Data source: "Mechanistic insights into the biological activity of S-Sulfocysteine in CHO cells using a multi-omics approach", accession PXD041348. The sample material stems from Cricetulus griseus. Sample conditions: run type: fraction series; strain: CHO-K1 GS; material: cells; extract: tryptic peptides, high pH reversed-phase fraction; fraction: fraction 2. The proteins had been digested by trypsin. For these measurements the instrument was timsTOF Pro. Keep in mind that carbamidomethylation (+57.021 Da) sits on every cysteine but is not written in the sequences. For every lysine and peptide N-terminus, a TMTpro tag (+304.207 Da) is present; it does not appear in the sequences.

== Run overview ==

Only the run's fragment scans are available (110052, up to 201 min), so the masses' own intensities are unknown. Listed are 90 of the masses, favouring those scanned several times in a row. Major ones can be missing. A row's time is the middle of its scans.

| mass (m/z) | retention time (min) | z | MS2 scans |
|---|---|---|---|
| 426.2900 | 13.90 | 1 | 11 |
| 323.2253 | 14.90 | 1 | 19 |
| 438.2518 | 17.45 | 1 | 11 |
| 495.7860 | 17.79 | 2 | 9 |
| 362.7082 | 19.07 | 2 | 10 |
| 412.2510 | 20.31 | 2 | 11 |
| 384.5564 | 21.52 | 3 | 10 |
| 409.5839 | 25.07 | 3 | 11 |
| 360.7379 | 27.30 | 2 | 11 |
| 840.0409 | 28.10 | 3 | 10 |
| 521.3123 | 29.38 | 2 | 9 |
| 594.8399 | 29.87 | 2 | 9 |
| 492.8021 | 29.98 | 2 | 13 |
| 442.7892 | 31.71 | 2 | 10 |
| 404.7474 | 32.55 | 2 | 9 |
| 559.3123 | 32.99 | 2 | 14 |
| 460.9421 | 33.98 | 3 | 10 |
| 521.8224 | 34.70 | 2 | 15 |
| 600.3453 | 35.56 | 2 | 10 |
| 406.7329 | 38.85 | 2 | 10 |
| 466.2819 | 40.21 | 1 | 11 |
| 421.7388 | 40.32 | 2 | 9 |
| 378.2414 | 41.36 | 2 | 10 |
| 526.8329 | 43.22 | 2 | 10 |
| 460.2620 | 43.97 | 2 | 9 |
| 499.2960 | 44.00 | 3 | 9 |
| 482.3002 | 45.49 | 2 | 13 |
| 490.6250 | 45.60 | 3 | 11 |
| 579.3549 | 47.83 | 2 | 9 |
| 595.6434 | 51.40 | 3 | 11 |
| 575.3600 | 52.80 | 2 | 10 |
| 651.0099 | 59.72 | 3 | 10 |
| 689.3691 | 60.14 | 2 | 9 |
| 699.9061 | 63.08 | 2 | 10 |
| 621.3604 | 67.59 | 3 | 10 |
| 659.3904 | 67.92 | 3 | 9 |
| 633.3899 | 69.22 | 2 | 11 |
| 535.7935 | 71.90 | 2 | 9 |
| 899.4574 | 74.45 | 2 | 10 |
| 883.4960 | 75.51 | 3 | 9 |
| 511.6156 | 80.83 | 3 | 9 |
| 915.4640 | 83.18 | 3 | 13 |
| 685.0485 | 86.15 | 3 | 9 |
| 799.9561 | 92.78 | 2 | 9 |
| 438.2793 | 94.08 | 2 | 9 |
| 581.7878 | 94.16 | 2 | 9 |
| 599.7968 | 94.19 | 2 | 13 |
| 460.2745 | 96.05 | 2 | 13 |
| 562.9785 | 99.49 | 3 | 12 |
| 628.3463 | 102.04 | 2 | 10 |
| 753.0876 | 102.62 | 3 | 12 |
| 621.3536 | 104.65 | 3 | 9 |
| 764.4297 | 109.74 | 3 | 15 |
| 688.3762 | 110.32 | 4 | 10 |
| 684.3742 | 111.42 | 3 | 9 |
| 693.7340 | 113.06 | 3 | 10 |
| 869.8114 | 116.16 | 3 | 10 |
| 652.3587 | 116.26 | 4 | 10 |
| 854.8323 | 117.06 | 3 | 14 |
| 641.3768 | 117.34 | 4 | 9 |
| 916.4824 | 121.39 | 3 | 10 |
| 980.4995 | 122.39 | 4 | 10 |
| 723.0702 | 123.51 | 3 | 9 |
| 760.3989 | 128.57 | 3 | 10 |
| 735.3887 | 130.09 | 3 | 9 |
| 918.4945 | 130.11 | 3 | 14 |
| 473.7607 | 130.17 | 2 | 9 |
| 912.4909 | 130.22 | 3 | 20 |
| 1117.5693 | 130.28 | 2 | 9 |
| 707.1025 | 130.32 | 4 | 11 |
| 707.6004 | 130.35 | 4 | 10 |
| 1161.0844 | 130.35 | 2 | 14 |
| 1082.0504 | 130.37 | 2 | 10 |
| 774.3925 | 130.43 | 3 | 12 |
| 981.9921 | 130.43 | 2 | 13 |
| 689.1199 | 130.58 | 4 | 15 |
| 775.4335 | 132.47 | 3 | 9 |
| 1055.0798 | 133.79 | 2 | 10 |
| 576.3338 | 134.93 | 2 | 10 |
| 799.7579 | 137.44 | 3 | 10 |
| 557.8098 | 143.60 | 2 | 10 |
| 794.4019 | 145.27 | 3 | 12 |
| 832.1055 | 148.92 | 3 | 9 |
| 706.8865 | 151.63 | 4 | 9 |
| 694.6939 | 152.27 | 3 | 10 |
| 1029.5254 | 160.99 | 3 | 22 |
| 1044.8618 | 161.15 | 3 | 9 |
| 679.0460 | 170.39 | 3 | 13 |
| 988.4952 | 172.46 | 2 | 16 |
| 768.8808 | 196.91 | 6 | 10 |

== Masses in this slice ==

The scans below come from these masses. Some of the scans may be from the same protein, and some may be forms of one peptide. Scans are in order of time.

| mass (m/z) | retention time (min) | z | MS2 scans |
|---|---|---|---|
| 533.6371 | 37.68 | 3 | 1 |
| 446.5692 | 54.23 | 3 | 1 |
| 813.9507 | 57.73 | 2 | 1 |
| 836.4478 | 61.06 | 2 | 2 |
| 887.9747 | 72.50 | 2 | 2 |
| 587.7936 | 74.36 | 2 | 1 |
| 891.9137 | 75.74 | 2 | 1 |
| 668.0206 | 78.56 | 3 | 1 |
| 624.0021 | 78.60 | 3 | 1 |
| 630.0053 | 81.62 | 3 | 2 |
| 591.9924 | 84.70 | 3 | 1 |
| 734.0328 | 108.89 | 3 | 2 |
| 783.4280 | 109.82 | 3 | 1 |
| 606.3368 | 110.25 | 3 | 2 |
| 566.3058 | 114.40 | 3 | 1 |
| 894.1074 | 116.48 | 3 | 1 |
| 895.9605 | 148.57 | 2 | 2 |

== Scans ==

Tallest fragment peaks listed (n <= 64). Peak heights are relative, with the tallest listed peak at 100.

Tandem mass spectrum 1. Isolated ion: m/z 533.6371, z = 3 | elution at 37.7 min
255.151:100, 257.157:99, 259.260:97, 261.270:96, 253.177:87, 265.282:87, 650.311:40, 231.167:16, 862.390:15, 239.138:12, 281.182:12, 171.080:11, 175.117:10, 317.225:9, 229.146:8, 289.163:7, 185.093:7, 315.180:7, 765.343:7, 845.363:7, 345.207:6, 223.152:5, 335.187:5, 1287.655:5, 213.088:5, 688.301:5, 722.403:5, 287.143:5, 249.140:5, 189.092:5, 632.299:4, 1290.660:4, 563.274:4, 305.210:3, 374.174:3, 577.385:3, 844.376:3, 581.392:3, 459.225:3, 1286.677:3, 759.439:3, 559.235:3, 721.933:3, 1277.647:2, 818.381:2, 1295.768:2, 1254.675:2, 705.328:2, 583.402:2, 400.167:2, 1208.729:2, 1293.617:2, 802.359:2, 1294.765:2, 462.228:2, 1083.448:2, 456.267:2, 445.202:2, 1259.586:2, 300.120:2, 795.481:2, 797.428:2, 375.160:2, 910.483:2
Peptide call: KPDSTASER [0.90]
Source protein: Serum response factor-binding protein 1 (Srfbp1, A0A3L7I6E9)
Matched peaks: y6 (650.31); y8 (862.39); y1 (175.12); y7 (765.34); y8-17 (845.36); y6-18 (632.30); y5 (563.27); y3-17 (374.17); y8-18 (844.38); b7 (1295.77); b6 (1208.73); y4 (462.23); y4-17 (445.20)

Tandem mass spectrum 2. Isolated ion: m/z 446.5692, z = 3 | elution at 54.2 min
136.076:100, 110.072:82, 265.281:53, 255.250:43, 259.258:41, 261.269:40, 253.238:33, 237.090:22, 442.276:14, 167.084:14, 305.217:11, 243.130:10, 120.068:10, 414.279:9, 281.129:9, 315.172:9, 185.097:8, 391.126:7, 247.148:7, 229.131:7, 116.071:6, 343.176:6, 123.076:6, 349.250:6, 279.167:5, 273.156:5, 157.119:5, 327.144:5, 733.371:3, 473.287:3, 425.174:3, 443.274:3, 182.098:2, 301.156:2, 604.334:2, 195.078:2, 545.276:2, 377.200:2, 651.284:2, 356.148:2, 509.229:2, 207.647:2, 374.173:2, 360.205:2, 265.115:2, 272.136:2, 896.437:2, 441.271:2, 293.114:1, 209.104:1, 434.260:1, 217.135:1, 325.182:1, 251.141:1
Peptide call: HYEMLANR [0.99]
Source protein: Protein transport protein SEC23 (Sec23b, A0A3L7HE66)
Matched peaks: Y immonium (136.08); H immonium (110.07); b1 (442.28); whole tag (305.22); a1 (414.28); y3-17 (343.18); y6 (733.37); y4 (473.29); y5 (604.33); y3 (360.21); y2-17 (272.14); y7 (896.44)

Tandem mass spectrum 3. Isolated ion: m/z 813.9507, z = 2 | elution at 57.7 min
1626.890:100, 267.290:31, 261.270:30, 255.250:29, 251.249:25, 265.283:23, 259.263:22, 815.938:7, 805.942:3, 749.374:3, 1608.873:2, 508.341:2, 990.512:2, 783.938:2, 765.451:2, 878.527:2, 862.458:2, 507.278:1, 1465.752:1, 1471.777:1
Peptide call: SDNQLQEGK [0.90]
Source protein: Transgelin (Tagln2, G3H7Z2)
Matched peaks: precursor (1626.89); b4 (749.37); y2 (508.34); b6 (990.51); y5 (878.53); b5 (862.46); b2 (507.28)

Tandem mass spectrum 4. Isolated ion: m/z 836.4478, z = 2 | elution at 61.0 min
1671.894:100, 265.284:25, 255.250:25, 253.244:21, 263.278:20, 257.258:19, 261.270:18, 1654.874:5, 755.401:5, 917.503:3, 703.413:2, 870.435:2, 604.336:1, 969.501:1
Peptide call: GGNAVVDGCSK [0.90]
Source protein: Glutamate--cysteine ligase (Gclc, A0A9J7FTX9)
Matched peaks: precursor (1671.89); y4 (755.40); b7 (917.50); b5 (703.41); y5 (870.44); b4 (604.34); y6 (969.50)

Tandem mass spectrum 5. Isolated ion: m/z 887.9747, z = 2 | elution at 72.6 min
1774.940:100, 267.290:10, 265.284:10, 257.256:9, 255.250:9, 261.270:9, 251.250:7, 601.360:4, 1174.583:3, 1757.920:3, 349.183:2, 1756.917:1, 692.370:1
Peptide call: PAQPQEQPFVSSR [0.90]
Source protein: Protein transport protein SEC23 (Sec23b, A0A3L7HE66)
Matched peaks: precursor (1774.94); b3 (601.36); y10 (1174.58); y3 (349.18); y6 (692.37)

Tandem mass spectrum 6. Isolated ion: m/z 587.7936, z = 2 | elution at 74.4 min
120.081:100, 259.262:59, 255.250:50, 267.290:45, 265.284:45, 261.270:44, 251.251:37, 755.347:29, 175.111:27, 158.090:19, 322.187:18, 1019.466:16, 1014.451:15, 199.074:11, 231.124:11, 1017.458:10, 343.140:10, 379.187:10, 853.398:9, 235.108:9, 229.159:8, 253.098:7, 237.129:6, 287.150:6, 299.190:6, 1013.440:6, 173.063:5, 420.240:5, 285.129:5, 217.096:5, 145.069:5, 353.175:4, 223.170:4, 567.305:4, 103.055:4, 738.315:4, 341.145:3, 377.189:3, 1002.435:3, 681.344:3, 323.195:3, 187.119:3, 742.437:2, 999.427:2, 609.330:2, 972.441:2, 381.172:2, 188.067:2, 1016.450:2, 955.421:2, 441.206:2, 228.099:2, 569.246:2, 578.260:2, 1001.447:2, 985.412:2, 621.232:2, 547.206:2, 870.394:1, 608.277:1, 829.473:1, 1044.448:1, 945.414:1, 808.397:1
Peptide call: DFNGDFR [0.85]
Source protein: Protein transport protein SEC23 (Sec23b, A0A3L7HE66)
Matched peaks: F immonium (120.08); y6 (755.35); y1-17 (158.09); y2 (322.19); b5 (853.40); b1 (420.24); b2 (567.31); y6-17 (738.32); b3 (681.34); y5 (608.28)

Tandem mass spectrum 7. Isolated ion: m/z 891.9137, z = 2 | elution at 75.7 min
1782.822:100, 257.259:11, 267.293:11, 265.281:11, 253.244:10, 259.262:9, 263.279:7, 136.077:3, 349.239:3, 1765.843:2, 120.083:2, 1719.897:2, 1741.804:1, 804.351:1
Peptide call: FNNSPDESSYYR [0.60]
Source protein: Protein transport protein SEC23 (Sec23b, A0A3L7HE66), if the peptide is right
Matched peaks: precursor (1782.82); Y immonium (136.08); F immonium (120.08); y6 (804.35)

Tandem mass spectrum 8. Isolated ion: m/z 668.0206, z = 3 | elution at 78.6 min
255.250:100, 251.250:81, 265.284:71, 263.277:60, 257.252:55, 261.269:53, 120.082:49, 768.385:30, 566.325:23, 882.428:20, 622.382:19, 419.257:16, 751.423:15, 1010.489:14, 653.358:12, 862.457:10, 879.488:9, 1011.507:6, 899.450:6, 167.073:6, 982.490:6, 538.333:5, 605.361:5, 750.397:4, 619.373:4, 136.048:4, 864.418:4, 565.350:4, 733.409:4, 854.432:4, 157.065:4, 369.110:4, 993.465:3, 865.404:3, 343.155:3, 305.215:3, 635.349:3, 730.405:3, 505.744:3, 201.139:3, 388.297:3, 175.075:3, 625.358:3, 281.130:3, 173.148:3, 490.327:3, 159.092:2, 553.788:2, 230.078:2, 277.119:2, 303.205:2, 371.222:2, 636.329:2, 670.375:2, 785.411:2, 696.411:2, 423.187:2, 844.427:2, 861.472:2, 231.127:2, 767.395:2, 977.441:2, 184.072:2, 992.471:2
Peptide call: NFSDNQLQEGKN [0.99]
Source protein: Transgelin (Tagln2, G3H7Z2)
Matched peaks: F immonium (120.08); b4 (768.39); b2 (566.33); b5 (882.43); y3 (622.38); b1 (419.26); y4 (751.42); b6 (1010.49); b3 (653.36); y5-17 (862.46); y5 (879.49); a6 (982.49); a2 (538.33); y3-17 (605.36); internal-EGK (619.37); b5-18 (864.42); y4-18 (733.41); a5 (854.43); b6-17 (993.47); b5-17 (865.40); whole tag (305.22); b3-18 (635.35); a3 (625.36); b3-17 (636.33); y5-18 (861.47); b6-18 (992.47)

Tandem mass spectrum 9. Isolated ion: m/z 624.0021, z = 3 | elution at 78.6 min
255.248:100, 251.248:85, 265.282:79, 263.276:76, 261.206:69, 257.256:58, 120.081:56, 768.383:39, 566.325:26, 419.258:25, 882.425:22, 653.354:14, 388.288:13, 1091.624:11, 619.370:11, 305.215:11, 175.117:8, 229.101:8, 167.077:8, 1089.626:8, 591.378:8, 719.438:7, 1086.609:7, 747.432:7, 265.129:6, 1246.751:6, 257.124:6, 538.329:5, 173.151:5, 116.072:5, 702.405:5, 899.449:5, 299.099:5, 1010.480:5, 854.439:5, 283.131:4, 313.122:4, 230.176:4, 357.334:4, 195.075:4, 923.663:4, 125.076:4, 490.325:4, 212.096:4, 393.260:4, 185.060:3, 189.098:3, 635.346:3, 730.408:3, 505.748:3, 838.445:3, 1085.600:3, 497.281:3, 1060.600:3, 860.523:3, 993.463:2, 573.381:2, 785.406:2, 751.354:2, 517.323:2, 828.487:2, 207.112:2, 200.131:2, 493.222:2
Relative to scan 8, the neutral mass is about 132.06 Da lighter. The peaks in common include scan 8's b1, b2, b3, b4, b5 and b6. Moved by the same mass: that scan's y4 to 619.37 (y3 here), y5 to 747.43 (y4 here).
Peptide call: NFSDNQLQE[Dehydrated]GK [0.90]
Source protein: Transgelin (Tagln2, G3H7Z2)
Matched peaks: F immonium (120.08); b4 (768.38); b2 (566.33); b1 (419.26); b5 (882.43); b3 (653.35); y3 (619.37); whole tag (305.22); y4 (747.43); a2 (538.33); b6 (1010.48); b3-18 (635.35); y4-17 (730.41); y7-17 (1085.60); y5 (860.52); b6-17 (993.46); b4-17 (751.35)

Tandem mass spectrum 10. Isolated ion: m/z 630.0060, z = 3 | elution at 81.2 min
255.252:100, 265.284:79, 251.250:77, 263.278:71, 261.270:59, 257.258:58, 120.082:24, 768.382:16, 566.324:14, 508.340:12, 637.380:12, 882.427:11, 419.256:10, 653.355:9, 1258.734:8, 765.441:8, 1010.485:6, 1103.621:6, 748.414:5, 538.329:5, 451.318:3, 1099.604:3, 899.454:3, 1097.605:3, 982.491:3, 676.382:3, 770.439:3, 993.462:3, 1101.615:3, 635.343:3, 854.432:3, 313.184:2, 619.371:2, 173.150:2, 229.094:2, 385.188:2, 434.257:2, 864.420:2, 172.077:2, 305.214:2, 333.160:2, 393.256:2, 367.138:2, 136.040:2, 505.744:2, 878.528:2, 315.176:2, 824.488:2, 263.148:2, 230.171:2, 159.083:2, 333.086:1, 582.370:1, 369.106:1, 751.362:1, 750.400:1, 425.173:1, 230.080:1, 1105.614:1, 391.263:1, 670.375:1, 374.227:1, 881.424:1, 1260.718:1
Compared with scan 9, the neutral mass is about 18.01 Da heavier. Shared peaks include that scan's b1, b2, b3, b4, b5 and b6. Shifted by that mass: scan 9's y3 to 637.38, y4 to 765.44, y5 to 878.53.
Peptide call: NFSDNQLQEGK [0.99]
Source protein: Transgelin (Tagln2, G3H7Z2)
Matched peaks: F immonium (120.08); b4 (768.38); b2 (566.32); y2 (508.34); y3 (637.38); b5 (882.43); b1 (419.26); b3 (653.36); y4 (765.44); b6 (1010.49); y4-17 (748.41); a2 (538.33); y1 (451.32); a6 (982.49); b6-17 (993.46); b3-18 (635.34); a5 (854.43); y3-18 (619.37); b5-18 (864.42); whole tag (305.21); y5 (878.53); b4-17 (751.36); a1 (391.26)

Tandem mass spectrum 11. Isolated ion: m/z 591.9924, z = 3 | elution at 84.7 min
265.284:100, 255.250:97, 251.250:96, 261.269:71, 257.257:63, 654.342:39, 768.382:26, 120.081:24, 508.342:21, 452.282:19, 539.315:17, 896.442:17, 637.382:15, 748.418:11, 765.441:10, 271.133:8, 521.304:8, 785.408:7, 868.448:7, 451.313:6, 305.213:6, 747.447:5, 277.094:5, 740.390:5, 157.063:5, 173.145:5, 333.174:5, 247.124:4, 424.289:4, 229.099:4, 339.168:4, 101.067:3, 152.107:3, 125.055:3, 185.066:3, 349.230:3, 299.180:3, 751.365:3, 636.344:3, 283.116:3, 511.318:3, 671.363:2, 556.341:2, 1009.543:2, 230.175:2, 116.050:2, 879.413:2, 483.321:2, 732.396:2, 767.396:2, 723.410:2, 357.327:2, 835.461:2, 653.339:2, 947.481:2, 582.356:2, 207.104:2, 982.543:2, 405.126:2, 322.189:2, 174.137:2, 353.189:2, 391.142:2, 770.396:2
Relative to scan 10, the neutral mass is about 114.04 Da lighter. Shared peaks include that scan's y1, y2, y3 and y4. Shifted by that mass: that scan's b2 to 452.28 (b1 here), b3 to 539.32 (b2 here), b4 to 654.34 (b3 here), b5 to 768.38 (b4 here), b6 to 896.44 (b5 here).
Peptide call: FSDNQLQEGK [0.99]
Source protein: Transgelin (Tagln2, G3H7Z2)
Matched peaks: b3 (654.34); b4 (768.38); F immonium (120.08); y2 (508.34); b1 (452.28); b2 (539.32); b5 (896.44); y3 (637.38); y4-17 (748.42); y4 (765.44); b2-18 (521.30); a5 (868.45); y1 (451.31); whole tag (305.21); a4 (740.39); a1 (424.29); b4-17 (751.37); a2 (511.32); b5-17 (879.41); y9-17^2+ (653.34)

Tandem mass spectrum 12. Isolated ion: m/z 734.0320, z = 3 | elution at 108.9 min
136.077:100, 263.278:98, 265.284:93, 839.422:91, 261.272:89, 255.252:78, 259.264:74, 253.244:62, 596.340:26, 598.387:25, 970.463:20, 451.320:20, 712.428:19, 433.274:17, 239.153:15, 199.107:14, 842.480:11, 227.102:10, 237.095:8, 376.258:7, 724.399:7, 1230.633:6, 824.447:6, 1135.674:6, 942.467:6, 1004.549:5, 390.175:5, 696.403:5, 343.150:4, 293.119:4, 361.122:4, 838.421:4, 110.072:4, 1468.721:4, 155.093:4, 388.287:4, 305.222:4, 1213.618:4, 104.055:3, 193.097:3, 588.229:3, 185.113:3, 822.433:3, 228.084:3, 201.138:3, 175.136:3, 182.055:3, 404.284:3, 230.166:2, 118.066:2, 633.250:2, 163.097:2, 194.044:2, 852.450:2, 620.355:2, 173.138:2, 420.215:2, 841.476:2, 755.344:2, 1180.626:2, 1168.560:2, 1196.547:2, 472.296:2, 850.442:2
Peptide call: AGYQDMPEYENFK [0.99]
Source protein: Protein transport protein SEC23 (Sec23b, A0A3L7HE66)
Matched peaks: Y immonium (136.08); b5 (839.42); b3 (596.34); y2 (598.39); b6 (970.46); y1 (451.32); y3 (712.43); b2 (433.27); b1 (376.26); b4 (724.40); y7 (1230.63); y4-17 (824.45); a6 (942.47); y5 (1004.55); a4 (696.40); y7-17 (1213.62); M immonium (104.06); internal-PEYEN (633.25); y4 (841.48); a8 (1168.56); b8 (1196.55)

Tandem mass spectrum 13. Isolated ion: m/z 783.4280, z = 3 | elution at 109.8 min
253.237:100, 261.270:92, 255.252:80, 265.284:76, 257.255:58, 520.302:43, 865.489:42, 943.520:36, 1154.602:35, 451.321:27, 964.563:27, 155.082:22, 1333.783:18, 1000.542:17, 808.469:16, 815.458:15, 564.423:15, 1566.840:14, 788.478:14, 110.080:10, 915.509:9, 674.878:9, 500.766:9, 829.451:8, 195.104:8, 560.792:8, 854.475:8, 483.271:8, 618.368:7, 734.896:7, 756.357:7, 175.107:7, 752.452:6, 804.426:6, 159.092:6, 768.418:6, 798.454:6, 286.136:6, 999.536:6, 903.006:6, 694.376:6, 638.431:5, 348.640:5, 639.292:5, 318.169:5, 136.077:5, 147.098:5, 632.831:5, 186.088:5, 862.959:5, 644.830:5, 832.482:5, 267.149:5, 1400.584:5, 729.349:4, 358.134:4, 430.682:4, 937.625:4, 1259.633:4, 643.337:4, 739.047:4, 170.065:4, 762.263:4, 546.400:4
Peptide call: TGGPPTQGPGMVVGDELK [0.99]
Source protein: Protein transport protein SEC23 (Sec23b, A0A3L7HE66)
Matched peaks: b3 (520.30); y5 (865.49); b7 (943.52); b10 (1154.60); y1 (451.32); y6 (964.56); b8 (1000.54); y4 (808.47); b6 (815.46); y10^2+ (674.88); y11-18^2+ (694.38)

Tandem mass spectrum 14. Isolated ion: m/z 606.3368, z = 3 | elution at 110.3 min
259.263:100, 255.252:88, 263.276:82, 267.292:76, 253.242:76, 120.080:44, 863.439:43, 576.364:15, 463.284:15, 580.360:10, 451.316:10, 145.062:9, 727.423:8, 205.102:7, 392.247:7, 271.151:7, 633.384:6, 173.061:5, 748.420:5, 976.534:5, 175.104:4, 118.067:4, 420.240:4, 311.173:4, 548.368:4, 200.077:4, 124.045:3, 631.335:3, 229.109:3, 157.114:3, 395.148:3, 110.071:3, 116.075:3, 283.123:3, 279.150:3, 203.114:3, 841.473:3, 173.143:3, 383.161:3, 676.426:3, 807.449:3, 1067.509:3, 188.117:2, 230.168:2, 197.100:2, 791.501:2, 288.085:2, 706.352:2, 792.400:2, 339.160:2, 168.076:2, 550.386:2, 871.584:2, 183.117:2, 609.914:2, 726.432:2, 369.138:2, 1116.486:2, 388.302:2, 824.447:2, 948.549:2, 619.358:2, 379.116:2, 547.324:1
Peptide call: SALGDDINFEK [0.99]
Source protein: Serum response factor-binding protein 1 (Srfbp1, A0A3L7I6E9)
Matched peaks: F immonium (120.08); b6 (863.44); b3 (576.36); b2 (463.28); y2 (580.36); y1 (451.32); y3 (727.42); b1 (392.25); b4 (633.38); b5 (748.42); b7 (976.53); a3 (548.37); y4 (841.47); y4-17 (824.45)

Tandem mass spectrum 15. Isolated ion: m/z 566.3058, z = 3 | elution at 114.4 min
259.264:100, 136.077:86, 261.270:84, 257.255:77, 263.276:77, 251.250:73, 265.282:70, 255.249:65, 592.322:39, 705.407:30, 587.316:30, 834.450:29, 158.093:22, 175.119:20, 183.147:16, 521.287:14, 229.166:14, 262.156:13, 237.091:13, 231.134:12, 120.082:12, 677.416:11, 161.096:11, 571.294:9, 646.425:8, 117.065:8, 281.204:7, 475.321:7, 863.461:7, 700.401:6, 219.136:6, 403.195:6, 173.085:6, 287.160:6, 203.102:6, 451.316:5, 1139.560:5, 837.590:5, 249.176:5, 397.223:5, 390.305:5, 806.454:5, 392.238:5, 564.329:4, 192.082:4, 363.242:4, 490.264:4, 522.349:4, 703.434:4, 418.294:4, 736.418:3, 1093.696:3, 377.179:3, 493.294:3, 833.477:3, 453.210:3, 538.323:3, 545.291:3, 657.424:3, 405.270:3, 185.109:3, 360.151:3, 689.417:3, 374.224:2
Peptide call: SEALEYIPIDSR [0.99]
Source protein: Lysine rich nucleolar protein 1 (A0A8C2MVE3)
Matched peaks: Y immonium (136.08); b3 (592.32); b4 (705.41); y5 (587.32); b5 (834.45); y1-17 (158.09); y1 (175.12); b2 (521.29); y2 (262.16); a4 (677.42); y7 (863.46); y6 (700.40); a5 (806.45); a3 (564.33); y4 (490.26); y3 (377.18); a2 (493.29); y3-17 (360.15)

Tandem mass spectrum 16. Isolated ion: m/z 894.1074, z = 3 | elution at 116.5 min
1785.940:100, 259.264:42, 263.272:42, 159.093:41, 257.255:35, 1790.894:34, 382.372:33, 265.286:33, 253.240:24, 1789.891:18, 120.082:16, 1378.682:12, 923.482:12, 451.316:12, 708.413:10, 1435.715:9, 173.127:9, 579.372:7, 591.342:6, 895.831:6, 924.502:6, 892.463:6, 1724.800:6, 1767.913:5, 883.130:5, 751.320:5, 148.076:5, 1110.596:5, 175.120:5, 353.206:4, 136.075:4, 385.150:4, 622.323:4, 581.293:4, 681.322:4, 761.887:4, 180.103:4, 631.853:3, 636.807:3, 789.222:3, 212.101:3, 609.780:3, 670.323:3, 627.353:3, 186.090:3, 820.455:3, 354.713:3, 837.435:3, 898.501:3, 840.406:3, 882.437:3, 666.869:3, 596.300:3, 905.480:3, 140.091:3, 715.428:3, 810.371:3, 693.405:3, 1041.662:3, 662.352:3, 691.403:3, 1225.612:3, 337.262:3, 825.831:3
Peptide call: GTQFGQWDTAGFENEEQK [0.90]
Source protein: Lysine rich nucleolar protein 1 (A0A8C2MVE3)
Matched peaks: W immonium (159.09); F immonium (120.08); b6 (923.48); y1 (451.32); y3 (708.41); y2 (579.37); b3 (591.34); y3^2+ (354.71); b6-18 (905.48)

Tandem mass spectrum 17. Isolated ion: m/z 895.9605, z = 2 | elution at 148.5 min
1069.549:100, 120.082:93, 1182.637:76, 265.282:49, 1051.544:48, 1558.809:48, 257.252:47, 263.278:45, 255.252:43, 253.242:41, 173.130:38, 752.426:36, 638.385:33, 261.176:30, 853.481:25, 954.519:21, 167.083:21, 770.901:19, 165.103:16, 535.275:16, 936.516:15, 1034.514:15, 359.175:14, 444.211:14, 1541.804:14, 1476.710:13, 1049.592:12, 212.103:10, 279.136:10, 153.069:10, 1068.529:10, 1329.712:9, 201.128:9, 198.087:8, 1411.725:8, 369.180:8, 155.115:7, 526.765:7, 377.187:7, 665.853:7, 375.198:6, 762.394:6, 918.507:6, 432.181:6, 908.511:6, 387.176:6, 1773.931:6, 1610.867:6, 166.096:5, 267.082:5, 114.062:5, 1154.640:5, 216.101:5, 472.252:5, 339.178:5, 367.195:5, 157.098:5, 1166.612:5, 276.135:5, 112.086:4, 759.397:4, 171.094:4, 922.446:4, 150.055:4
Peptide call: YGINTTDIFQTVD [0.99]
Source protein: Transgelin (Tagln2, G3H7Z2)
Matched peaks: b7 (1069.55); F immonium (120.08); b8 (1182.64); b7-18 (1051.54); b11 (1558.81); b4 (752.43); b3 (638.39); b5 (853.48); b6 (954.52); b6-18 (936.52); y4-18 (444.21); b9 (1329.71); a8 (1154.64); internal-FQ (276.14)

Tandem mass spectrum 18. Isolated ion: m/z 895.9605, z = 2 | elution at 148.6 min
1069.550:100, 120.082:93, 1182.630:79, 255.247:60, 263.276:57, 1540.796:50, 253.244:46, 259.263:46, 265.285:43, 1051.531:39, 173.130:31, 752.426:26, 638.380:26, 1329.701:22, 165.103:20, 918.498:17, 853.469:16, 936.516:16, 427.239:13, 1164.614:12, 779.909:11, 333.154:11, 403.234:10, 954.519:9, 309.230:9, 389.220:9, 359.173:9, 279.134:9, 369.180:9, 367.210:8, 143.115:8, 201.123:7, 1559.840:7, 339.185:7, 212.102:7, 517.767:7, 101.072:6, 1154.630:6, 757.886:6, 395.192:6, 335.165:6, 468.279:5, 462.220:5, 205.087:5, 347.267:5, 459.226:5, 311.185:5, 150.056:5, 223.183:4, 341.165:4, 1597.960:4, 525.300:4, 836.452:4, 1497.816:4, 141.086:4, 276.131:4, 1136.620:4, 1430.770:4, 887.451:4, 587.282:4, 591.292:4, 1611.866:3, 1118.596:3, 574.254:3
The same precursor as scan 17 and at about the same time. The peaks in common include that scan's b3, b4, b5, b6, b7, b8 and b9.
Peptide call: YGINTTDIFQTVD [0.99]
Source protein: Transgelin (Tagln2, G3H7Z2)
Matched peaks: b7 (1069.55); F immonium (120.08); b8 (1182.63); b11-18 (1540.80); b7-18 (1051.53); internal-TV-28 (173.13); b4 (752.43); b3 (638.38); b9 (1329.70); b5 (853.47); b6-18 (936.52); b8-18 (1164.61); b6 (954.52); internal-IFQ (389.22); internal-TV (201.12); Q immonium (101.07); a8 (1154.63); b1 (468.28); y4 (462.22); b2 (525.30); b5-17 (836.45); precursor-17^2+ (887.45)

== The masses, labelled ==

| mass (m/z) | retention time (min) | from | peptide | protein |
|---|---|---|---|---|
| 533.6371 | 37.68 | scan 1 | KPDSTASER | Srfbp1 |
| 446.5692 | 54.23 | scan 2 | HYEMLANR | Sec23b |
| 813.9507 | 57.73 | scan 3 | SDNQLQEGK | Tagln2 |
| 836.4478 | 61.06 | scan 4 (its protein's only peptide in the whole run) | GGNAVVDGCSK | Gclc (rests on one peptide) |
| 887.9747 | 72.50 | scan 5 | PAQPQEQPFVSSR | Sec23b |
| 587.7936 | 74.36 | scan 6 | DFNGDFR | Sec23b |
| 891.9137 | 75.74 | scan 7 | FNNSPDESSYYR (uncertain) | Sec23b, if the peptide is right |
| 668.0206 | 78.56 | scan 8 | NFSDNQLQEGKN | Tagln2 |
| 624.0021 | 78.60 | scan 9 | NFSDNQLQE[Dehydrated]GK | Tagln2 |
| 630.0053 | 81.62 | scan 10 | NFSDNQLQEGK | Tagln2 |
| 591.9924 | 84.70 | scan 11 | FSDNQLQEGK | Tagln2 |
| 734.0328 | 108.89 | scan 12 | AGYQDMPEYENFK | Sec23b |
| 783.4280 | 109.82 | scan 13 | TGGPPTQGPGMVVGDELK | Sec23b |
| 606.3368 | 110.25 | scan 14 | SALGDDINFEK | Srfbp1 |
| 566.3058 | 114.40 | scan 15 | SEALEYIPIDSR | Lysine rich nucleolar protein 1 (A0A8C2MVE3) |
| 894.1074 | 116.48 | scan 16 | GTQFGQWDTAGFENEEQK | Lysine rich nucleolar protein 1 (A0A8C2MVE3) |
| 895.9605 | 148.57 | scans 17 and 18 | YGINTTDIFQTVD | Tagln2 |

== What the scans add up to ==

- Scans 1 and 14: 2 peptides of Serum response factor-binding protein 1 (Srfbp1, A0A3L7I6E9). These scans cover residues 86-96 and 100-108 of its 440 residues.
- Scans 2, 5, 6, 12 and 13: 5 peptides of Protein transport protein SEC23 (Sec23b, A0A3L7HE66). These scans cover residues 218-230, 292-309, 332-339, 395-401 and 672-684 of its 767 residues. Scan 7 may belong here too.
- Scans 3, 8, 9, 10, 11, 17 and 18: 5 peptides of Transgelin (Tagln2, G3H7Z2). These scans cover residues 103-115 and 161-172 of its 199 residues.
- Scans 15 and 16: 2 peptides of Lysine rich nucleolar protein 1 (A0A8C2MVE3). These scans cover residues 304-315 and 415-432 of its 517 residues.